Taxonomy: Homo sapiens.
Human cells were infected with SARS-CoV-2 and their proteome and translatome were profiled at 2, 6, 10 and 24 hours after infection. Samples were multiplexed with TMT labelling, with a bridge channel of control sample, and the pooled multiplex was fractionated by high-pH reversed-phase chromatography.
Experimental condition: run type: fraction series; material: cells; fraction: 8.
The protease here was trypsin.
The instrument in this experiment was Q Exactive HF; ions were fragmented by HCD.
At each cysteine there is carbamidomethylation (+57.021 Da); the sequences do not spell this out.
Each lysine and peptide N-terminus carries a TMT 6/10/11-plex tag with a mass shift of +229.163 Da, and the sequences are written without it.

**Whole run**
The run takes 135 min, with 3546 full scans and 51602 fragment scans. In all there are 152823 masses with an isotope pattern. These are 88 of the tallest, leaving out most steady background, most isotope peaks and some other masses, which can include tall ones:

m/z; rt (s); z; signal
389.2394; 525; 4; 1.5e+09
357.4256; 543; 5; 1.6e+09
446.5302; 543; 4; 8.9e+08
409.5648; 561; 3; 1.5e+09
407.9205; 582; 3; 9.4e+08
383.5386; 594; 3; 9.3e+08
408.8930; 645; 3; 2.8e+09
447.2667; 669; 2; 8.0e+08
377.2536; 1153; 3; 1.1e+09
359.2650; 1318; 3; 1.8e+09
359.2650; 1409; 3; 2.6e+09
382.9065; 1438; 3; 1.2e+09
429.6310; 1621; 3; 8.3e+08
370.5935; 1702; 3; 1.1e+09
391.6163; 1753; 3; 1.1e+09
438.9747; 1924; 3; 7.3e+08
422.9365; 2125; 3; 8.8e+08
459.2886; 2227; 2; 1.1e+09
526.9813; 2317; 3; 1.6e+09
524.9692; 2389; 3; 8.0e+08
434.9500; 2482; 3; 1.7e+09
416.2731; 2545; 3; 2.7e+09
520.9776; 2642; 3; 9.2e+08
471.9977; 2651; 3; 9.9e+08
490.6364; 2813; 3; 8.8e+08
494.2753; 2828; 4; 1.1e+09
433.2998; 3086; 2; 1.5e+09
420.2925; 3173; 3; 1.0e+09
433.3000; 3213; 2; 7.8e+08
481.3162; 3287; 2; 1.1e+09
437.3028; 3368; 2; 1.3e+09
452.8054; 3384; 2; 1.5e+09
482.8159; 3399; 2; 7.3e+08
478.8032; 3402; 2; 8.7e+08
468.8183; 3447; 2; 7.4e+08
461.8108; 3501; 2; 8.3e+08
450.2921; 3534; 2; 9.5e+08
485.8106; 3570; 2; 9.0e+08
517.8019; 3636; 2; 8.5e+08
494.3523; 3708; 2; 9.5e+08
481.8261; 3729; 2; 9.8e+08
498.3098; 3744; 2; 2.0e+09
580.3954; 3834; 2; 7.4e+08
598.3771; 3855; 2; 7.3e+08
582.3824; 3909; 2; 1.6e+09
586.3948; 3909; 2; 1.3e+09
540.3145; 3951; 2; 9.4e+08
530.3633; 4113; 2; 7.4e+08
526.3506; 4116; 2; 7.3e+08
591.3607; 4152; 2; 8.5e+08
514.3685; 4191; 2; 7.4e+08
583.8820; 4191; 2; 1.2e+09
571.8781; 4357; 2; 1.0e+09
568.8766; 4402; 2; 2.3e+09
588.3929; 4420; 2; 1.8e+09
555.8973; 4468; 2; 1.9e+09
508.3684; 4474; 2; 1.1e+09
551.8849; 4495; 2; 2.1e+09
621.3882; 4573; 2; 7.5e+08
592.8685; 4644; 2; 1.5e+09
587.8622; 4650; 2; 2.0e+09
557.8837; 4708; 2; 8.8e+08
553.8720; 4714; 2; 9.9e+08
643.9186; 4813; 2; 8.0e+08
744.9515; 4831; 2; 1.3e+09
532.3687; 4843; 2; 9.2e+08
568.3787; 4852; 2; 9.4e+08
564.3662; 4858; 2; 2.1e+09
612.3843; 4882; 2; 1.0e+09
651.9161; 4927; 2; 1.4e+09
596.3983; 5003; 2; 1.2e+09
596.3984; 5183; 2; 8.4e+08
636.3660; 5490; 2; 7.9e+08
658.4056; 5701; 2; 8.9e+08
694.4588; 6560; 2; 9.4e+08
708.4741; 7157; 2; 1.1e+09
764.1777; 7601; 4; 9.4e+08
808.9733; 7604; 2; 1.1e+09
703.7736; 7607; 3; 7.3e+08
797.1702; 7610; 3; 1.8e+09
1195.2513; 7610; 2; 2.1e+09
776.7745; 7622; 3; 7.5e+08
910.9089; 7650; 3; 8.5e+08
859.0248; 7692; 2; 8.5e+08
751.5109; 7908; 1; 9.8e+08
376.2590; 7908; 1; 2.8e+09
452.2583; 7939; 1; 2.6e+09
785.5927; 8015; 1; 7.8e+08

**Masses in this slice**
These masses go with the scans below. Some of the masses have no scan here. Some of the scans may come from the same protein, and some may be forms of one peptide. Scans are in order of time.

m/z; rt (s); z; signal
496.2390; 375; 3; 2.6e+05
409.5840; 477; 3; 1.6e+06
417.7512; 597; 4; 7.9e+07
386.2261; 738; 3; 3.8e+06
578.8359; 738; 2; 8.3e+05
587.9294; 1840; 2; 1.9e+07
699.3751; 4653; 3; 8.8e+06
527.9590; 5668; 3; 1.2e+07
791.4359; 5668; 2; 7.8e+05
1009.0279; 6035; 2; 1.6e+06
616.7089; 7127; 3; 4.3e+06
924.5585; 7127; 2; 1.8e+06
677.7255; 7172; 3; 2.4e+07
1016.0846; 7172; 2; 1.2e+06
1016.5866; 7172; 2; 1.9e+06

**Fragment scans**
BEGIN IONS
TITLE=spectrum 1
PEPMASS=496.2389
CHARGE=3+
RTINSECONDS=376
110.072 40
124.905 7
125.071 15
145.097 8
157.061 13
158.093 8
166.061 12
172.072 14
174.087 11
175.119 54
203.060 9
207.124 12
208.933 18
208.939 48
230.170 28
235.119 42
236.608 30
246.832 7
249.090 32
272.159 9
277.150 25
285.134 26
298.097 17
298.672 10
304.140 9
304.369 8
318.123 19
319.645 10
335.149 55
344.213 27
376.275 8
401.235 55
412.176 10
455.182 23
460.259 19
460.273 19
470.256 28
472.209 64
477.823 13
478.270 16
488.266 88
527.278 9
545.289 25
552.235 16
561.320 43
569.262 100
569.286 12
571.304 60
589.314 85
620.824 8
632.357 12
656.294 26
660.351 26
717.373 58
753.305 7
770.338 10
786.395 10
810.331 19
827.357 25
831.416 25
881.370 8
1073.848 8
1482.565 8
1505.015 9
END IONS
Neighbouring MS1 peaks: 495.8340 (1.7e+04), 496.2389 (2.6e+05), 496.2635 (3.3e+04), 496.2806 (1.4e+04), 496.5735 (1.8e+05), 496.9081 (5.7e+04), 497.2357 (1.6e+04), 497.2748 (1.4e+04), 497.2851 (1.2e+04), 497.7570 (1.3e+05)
Peptide matches: {"NGSTAGNSPHCR": "near certain, 99%"}
Source protein: DnaJ homolog subfamily B member 14 (DNAJB14, Q8TBM8)
Peak annotations: imm H at 110.072; y1-17 at 158.093; int(GN) at 172.072; y1 at 175.119; int(PH-28) at 207.124; intact tag at 230.170; int(PH) at 235.119; y3(2+) at 236.608; y4(2+) at 285.134; int(HC) at 298.097; y2-17 at 318.123; y5-18(2+) at 319.645; y2 at 335.149; b1 at 344.213; b2 at 401.235; y3-17 at 455.182; a3 at 460.273; b3-18 at 470.256; y3 at 472.209; b3 at 488.266; y4-17 at 552.235; a4 at 561.320; y4 at 569.262; b4-18 at 571.304; b4 at 589.314; a5 at 632.357; y5 at 656.294; b5 at 660.351; b6 at 717.373; y6-17 at 753.305; y6 at 770.338; y7-17 at 810.331; y7 at 827.357; b7 at 831.416; y8-17 at 881.370

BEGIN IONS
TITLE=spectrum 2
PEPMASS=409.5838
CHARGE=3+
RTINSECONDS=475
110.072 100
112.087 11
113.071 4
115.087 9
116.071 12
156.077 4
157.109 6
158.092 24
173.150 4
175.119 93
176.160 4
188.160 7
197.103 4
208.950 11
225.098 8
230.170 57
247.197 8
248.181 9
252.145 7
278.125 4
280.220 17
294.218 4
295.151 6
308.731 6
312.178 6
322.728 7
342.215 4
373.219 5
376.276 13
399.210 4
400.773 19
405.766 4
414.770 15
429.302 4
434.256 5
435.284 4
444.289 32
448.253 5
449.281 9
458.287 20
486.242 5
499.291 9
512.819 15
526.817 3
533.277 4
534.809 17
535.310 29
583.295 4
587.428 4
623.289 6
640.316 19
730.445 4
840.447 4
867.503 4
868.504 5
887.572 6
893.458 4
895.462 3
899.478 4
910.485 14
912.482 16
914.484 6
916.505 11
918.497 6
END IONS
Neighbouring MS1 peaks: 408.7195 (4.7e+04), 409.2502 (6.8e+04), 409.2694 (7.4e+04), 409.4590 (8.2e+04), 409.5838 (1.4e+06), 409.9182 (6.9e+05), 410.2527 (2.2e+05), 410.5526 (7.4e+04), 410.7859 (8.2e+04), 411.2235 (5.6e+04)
Peptide matches: {"KGPSSHR": "near certain, 99%"}
Source protein: EF-hand calcium-binding domain-containing protein 14 (EFCAB14, O75071)
Peak annotations: imm H at 110.072; imm R-17 at 112.087; y1-18 at 157.109; y1-17 at 158.092; y1 at 175.119; int(SH-28) at 197.103; int(SH) at 225.098; intact tag at 230.170; b1(2+) at 294.218; y2-17 at 295.151; y2 at 312.178; b2(2+) at 322.728; y3 at 399.210; b4-18(2+) at 405.766; b4(2+) at 414.770; b5-18(2+) at 449.281; b5(2+) at 458.287; y4 at 486.242; b6(2+) at 526.817; y5 at 583.295; b1 at 587.428; y6-17 at 623.289; y6 at 640.316

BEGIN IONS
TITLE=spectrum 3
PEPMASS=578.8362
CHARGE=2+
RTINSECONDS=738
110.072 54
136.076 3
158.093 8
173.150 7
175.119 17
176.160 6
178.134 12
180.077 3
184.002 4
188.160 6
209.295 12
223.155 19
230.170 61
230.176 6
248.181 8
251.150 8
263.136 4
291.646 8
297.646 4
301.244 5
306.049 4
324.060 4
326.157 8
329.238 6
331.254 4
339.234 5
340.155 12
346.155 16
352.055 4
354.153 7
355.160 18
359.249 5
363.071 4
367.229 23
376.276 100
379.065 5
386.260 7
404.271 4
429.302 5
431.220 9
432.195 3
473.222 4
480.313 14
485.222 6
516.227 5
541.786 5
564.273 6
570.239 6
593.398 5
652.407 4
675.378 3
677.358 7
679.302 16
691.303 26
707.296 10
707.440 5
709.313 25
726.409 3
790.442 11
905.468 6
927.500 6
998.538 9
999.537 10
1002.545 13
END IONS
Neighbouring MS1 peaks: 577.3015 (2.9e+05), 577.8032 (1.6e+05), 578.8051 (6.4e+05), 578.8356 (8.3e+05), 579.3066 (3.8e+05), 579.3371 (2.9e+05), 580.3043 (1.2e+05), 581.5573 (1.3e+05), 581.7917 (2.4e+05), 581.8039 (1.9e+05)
Peptide matches: {"HIINTSSR": "near certain, 98%"}
Source protein: PDZ domain-containing protein 8 (PDZD8, Q8NEN9)
Peak annotations: imm H at 110.072; y1-17 at 158.093; y1 at 175.119; intact tag at 230.170; a1 at 339.234; b1 at 367.229; b2 at 480.313; y5 at 564.273; b3 at 593.398; y6 at 677.358; b4 at 707.440; y7 at 790.442

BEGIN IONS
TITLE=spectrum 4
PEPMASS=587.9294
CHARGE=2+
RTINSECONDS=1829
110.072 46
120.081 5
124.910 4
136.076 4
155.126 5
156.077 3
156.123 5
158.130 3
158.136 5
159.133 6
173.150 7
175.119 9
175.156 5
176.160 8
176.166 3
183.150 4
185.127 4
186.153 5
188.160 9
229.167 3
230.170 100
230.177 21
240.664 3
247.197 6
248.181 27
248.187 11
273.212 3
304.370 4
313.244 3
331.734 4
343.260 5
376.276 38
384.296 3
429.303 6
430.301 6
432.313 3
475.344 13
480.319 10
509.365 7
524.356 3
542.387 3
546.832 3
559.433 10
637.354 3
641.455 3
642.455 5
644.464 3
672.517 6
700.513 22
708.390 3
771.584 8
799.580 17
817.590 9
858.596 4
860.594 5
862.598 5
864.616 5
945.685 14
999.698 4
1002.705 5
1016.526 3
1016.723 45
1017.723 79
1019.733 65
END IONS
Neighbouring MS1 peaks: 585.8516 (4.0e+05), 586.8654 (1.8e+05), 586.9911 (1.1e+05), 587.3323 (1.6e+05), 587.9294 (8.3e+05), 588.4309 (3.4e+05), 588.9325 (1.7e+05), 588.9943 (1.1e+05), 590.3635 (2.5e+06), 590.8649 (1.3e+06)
Peptide matches: no reliable match

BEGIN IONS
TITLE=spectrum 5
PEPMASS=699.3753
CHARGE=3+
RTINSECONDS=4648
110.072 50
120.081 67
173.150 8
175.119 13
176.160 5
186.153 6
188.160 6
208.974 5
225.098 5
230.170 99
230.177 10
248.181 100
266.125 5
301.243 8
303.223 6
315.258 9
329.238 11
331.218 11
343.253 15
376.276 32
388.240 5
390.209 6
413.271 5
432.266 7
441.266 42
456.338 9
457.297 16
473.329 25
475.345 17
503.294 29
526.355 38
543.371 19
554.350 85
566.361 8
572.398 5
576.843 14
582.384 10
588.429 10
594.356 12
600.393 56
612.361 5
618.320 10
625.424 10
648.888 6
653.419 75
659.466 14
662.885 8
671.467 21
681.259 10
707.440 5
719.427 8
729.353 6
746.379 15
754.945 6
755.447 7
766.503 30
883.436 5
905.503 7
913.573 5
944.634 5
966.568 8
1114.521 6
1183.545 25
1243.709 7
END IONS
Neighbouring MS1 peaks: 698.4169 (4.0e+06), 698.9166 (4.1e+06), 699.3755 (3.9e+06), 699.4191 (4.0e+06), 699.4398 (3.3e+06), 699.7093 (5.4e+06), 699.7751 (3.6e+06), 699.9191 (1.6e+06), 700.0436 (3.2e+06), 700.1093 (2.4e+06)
Peptide matches: {"PNIVLFS[Dehydrated]GSSHQDLSQR": "likely, 80%", "PNIVLFSGSS[Dehydrated]HQDLSQR": "long shot, 5%", "PNIVLFSGS[Dehydrated]SHQDLSQR": "long shot, 5%"}
Positional isomers that this scan does not fully resolve.
Source protein: Ribose-phosphate pyrophosphokinase 2 (PRPS2, P11908)
Peak annotations for the leading candidate: imm H at 110.072; imm F at 120.081; y1 at 175.119; int(SH) at 225.098; intact tag at 230.170; int(HQ) at 266.125; y3 at 390.209; a2 at 413.271; b2 at 441.266; y4 at 503.294; a3 at 526.355; b3 at 554.350; y5 at 618.320; a4 at 625.424; b4 at 653.419; y6-17 at 729.353; y6 at 746.379; b5 at 766.503; y7 at 883.436; b6 at 913.573; y10 at 1114.521; y11 at 1183.545

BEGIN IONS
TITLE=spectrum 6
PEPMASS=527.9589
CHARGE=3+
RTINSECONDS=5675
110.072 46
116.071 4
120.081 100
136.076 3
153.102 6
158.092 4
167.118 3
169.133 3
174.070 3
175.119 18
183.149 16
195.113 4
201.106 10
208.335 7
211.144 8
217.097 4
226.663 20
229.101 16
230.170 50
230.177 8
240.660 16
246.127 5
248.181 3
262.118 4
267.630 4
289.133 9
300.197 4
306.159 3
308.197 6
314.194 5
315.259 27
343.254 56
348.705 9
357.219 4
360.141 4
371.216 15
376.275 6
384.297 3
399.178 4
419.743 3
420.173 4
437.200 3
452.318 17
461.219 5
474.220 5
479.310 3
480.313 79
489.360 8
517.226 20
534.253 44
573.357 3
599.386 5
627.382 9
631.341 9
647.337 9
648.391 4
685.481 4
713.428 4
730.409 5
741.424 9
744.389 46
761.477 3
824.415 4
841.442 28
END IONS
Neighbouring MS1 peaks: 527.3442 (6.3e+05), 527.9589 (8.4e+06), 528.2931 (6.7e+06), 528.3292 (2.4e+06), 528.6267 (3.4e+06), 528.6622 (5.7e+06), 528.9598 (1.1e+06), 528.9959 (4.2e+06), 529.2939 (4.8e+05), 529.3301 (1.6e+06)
Peptide matches: {"IHFNPPLPMMR": "near certain, 99%"}
Source protein: Amine oxidase [flavin-containing] B (MAOB, P27338)
Peak annotations: imm H at 110.072; imm F at 120.081; y1-17 at 158.092; int(PP-28) at 167.118; y1 at 175.119; int(PL-28) at 183.149; int(PP) at 195.113; int(PM-28) at 201.106; int(PL) at 211.144; int(PM) at 229.101; intact tag at 230.170; b2(2+) at 240.660; int(FN) at 262.118; y4(2+) at 267.630; y2-17 at 289.133; y2 at 306.159; int(PPL) at 308.197; b3(2+) at 314.194; a1 at 315.259; b1 at 343.254; int(PMM) at 360.141; b4(2+) at 371.216; int(HFN) at 399.178; b5(2+) at 419.743; y3-17 at 420.173; y3 at 437.200; a2 at 452.318; b2 at 480.313; y4-17 at 517.226; y4 at 534.253; a3 at 599.386; b3 at 627.382; y5 at 647.337; a4 at 713.428; b4 at 741.424; y6 at 744.389; y7-17 at 824.415; y7 at 841.442

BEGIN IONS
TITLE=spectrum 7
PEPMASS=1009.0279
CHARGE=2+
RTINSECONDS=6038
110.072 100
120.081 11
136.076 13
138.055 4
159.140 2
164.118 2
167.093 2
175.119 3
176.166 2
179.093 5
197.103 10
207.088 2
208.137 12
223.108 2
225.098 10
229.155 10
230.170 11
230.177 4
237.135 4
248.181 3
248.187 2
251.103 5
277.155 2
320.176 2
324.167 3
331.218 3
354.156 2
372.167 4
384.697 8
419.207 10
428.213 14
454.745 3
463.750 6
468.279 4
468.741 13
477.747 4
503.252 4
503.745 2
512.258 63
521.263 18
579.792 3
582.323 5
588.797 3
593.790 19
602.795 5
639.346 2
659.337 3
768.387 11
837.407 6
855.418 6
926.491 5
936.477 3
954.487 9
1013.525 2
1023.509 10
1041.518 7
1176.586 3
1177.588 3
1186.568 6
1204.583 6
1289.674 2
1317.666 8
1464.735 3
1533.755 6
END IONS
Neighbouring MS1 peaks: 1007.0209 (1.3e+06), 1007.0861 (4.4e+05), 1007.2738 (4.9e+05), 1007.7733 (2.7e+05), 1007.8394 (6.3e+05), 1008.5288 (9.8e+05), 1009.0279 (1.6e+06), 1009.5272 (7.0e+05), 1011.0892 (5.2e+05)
Peptide matches: {"THNGESVSYLFSHVPL at M+1": "near certain, 99%"}
Source protein: Ribose-phosphate pyrophosphokinase 2 (PRPS2, P11908) (or a close relative)
Peak annotations: imm H at 110.072; imm F at 120.081; imm Y at 136.076; int(SH-28) at 197.103; int(SH-18) at 207.088; int(SY-28) at 223.108; int(SH) at 225.098; y2 at 229.155; intact tag at 230.170; int(HV) at 237.135; int(SY) at 251.103; int(YL) at 277.155; int(SHV) at 324.167; b1 at 331.218; int(FSH-18) at 354.156; int(FSH) at 372.167; b2 at 468.279; b8-18(2+) at 512.258; b8(2+) at 521.263; b3 at 582.323; b9-18(2+) at 593.790; b9(2+) at 602.795; b4 at 639.346; b10(2+) at 659.337; b5 at 768.387; b6-18 at 837.407; b6 at 855.418; a7 at 926.491; b7-18 at 936.477; b7 at 954.487; a8 at 1013.525; b8-18 at 1023.509; b8 at 1041.518; a9 at 1176.586; a9 isotope at 1177.588; b9-18 at 1186.568; b9 at 1204.583; a10 at 1289.674; b10 at 1317.666; b11 at 1464.735; b12-18 at 1533.755

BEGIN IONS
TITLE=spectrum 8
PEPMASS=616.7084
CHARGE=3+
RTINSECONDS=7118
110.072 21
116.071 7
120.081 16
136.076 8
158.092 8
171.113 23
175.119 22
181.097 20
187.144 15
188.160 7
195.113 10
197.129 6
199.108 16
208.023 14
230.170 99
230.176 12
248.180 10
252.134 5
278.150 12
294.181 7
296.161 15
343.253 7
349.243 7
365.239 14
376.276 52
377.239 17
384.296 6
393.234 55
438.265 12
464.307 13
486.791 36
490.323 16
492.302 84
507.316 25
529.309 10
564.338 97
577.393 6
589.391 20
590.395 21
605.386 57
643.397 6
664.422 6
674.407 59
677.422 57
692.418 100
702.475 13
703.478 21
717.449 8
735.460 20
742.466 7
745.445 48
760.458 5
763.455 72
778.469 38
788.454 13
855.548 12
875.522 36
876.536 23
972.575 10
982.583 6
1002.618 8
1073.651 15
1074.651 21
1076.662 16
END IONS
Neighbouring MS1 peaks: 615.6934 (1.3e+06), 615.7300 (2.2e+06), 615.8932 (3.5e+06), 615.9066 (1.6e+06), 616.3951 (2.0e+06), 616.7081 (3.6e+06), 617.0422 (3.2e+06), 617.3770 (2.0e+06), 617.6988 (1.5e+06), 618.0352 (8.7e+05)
Peptide matches: {"YVISAIPPTLGMK": "near certain, 99%"}
Source protein: Amine oxidase [flavin-containing] B (MAOB, P27338)
Peak annotations: imm Y at 136.076; int(LG) at 171.113; int(PT-18) at 181.097; int(PP) at 195.113; int(PT) at 199.108; intact tag at 230.170; int(PPT-18) at 278.150; int(PPT) at 296.161; a1 at 365.239; y1 at 376.276; b1 at 393.234; y6(2+) at 438.265; a2 at 464.307; y7(2+) at 486.791; b2 at 492.302; y2 at 507.316; y3 at 564.338; a3 at 577.393; b3 at 605.386; a4 at 664.422; b4-18 at 674.407; y4 at 677.422; b4 at 692.418; a5 at 735.460; b5-18 at 745.445; y5-18 at 760.458; b5 at 763.455; y5 at 778.469; y6 at 875.522; b6 at 876.536; y7 at 972.575

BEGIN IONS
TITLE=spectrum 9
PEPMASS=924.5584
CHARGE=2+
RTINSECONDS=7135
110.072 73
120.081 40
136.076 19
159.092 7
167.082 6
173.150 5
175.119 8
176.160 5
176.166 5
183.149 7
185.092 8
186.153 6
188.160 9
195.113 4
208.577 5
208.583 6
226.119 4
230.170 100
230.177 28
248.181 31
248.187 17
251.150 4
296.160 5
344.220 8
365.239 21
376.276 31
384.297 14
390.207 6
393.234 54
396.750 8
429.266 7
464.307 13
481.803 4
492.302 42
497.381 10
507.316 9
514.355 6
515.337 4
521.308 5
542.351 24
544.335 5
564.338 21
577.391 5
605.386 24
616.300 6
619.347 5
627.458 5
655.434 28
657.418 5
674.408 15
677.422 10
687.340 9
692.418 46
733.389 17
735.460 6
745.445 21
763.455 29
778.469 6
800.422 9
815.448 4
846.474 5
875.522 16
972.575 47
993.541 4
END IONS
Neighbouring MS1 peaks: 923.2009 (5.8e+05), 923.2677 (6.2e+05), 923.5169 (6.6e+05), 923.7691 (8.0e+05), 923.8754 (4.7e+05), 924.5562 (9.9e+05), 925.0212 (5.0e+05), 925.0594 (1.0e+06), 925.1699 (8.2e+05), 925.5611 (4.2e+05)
The same neutral mass as scan 8, in a different charge state and at about the same time. The peaks in common include scan 8's b5, y1, y2, y3, y4, y5, y6 and y7.
Peptide matches: {"YVISAIPPTLGMK": "near certain, 99%"}
Source protein: Amine oxidase [flavin-containing] B (MAOB, P27338)
Peak annotations: imm Y at 136.076; int(PP) at 195.113; intact tag at 230.170; int(PPT) at 296.160; a1 at 365.239; y1 at 376.276; b1 at 393.234; a2 at 464.307; b2 at 492.302; y2 at 507.316; y3 at 564.338; a3 at 577.391; b3 at 605.386; b4-18 at 674.408; y4 at 677.422; b4 at 692.418; a5 at 735.460; b5-18 at 745.445; b5 at 763.455; y5 at 778.469; y6 at 875.522; y7 at 972.575

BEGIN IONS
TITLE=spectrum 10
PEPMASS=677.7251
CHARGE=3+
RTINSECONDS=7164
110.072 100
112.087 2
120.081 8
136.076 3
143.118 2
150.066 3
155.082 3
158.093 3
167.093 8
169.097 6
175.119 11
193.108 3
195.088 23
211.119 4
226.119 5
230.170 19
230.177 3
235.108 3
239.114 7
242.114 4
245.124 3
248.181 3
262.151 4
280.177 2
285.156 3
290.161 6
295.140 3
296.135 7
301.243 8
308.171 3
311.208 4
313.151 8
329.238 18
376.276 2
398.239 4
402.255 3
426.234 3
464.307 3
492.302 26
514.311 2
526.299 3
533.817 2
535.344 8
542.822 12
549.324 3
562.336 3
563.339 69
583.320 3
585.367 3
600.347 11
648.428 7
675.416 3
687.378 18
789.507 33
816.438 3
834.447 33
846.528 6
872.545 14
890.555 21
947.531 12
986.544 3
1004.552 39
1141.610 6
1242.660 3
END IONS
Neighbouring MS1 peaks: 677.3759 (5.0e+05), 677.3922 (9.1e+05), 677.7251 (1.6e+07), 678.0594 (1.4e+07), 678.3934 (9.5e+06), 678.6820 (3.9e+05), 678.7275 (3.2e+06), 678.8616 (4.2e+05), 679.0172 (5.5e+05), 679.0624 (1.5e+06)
Peptide matches: {"VYAILTHGIFSGPAISR": "near certain, 99%"}
Source protein: Ribose-phosphate pyrophosphokinase 2 (PRPS2, P11908) (or a close relative)
Peak annotations: imm H at 110.072; imm R-17 at 112.087; imm F at 120.081; imm Y at 136.076; int(GP) at 155.082; y1-17 at 158.093; int(HG-28) at 167.093; int(PA) at 169.097; y1 at 175.119; int(HG) at 195.088; int(TH-28) at 211.119; int(GPA) at 226.119; intact tag at 230.170; int(YA) at 235.108; int(TH) at 239.114; int(SGP) at 242.114; y2-17 at 245.124; y2 at 262.151; int(THG) at 296.135; a1 at 301.243; int(HGI) at 308.171; int(SGPA) at 313.151; b1 at 329.238; a2 at 464.307; b2 at 492.302; b7(2+) at 514.311; y5-17 at 526.299; b8-18(2+) at 533.817; a3 at 535.344; b8(2+) at 542.822; b3 at 563.339; y6-17 at 583.320; y6 at 600.347; y7 at 687.378; b5 at 789.507; y8-18 at 816.438; y8 at 834.447; b6-18 at 872.545; b6 at 890.555; y9 at 947.531; y10-18 at 986.544; y10 at 1004.552; y11 at 1141.610; y12 at 1242.660

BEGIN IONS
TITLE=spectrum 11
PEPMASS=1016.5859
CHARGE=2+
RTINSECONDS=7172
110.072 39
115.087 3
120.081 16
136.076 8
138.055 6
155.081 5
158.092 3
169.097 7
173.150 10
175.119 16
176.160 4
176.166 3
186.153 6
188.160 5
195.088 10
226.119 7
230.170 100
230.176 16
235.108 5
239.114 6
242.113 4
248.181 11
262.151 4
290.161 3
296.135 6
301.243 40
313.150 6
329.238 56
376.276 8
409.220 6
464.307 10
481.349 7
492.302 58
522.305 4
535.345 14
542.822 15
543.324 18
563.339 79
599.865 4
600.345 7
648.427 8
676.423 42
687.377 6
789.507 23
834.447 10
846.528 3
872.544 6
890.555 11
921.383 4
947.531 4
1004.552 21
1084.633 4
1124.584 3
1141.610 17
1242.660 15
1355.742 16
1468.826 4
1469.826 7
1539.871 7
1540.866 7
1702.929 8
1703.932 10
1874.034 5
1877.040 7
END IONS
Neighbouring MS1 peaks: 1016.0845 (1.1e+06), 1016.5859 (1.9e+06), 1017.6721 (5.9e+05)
Peptide matches: {"VYAILTHGIFSGPAISR at M+1": "near certain, 99%"}
Source protein: Ribose-phosphate pyrophosphokinase 2 (PRPS2, P11908) (or a close relative)
Peak annotations: imm H at 110.072; imm F at 120.081; imm Y at 136.076; int(GP) at 155.081; y1-17 at 158.092; int(PA) at 169.097; y1 at 175.119; int(HG) at 195.088; int(GPA) at 226.119; intact tag at 230.170; int(YA) at 235.108; int(TH) at 239.114; int(SGP) at 242.113; y2 at 262.151; int(THG) at 296.135; a1 at 301.243; int(SGPA) at 313.150; b1 at 329.238; int(LTHG) at 409.220; a2 at 464.307; b2 at 492.302; a3 at 535.345; b8(2+) at 542.822; y5 at 543.324; b3 at 563.339; y6 at 600.345; a4 at 648.427; b4 at 676.423; y7 at 687.377; b5 at 789.507; y8 at 834.447; b6-18 at 872.544; b6 at 890.555; y9 at 947.531; y10 at 1004.552; b8 at 1084.633; y11-17 at 1124.584; y11 at 1141.610; y12 at 1242.660; y13 at 1355.742; y14 at 1468.826; y14 isotope at 1469.826; y15 at 1539.871; y15 isotope at 1540.866; y16 at 1702.929; y16 isotope at 1703.932

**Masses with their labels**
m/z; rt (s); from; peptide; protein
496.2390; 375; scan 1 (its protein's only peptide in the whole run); NGSTAGNSPHCR; DNAJB14 (rests on one peptide)
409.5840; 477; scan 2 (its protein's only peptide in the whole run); KGPSSHR; EFCAB14 (rests on one peptide)
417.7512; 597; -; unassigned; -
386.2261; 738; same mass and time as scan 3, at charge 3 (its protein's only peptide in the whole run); HIINTSSR; PDZD8 (rests on one peptide)
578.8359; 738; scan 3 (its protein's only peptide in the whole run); HIINTSSR; PDZD8 (rests on one peptide)
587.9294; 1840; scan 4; unassigned; -
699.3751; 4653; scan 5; PNIVLFS[Dehydrated]GSSHQDLSQR (site uncertain); PRPS2
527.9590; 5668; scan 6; IHFNPPLPMMR; MAOB
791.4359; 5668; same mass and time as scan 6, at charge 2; IHFNPPLPMMR; MAOB
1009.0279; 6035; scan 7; THNGESVSYLFSHVPL at M+1; PRPS2 (or a close relative)
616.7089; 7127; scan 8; YVISAIPPTLGMK; MAOB
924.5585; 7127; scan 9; YVISAIPPTLGMK; MAOB
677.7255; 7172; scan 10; VYAILTHGIFSGPAISR; PRPS2 (or a close relative)
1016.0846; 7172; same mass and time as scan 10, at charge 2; VYAILTHGIFSGPAISR; PRPS2 (or a close relative)
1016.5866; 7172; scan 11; VYAILTHGIFSGPAISR at M+1; PRPS2 (or a close relative)

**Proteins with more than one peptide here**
- Scans 5, 7, 10 and 11: 3 peptides of Ribose-phosphate pyrophosphokinase 2 (PRPS2, P11908). These scans cover residues 2-18, 244-260 and 303-318 of its 318 residues. 2 of the peptides could also come from a close relative.
- Scans 6, 8 and 9: 2 peptides of Amine oxidase [flavin-containing] B (MAOB, P27338). These scans cover residues 259-282 of its 520 residues.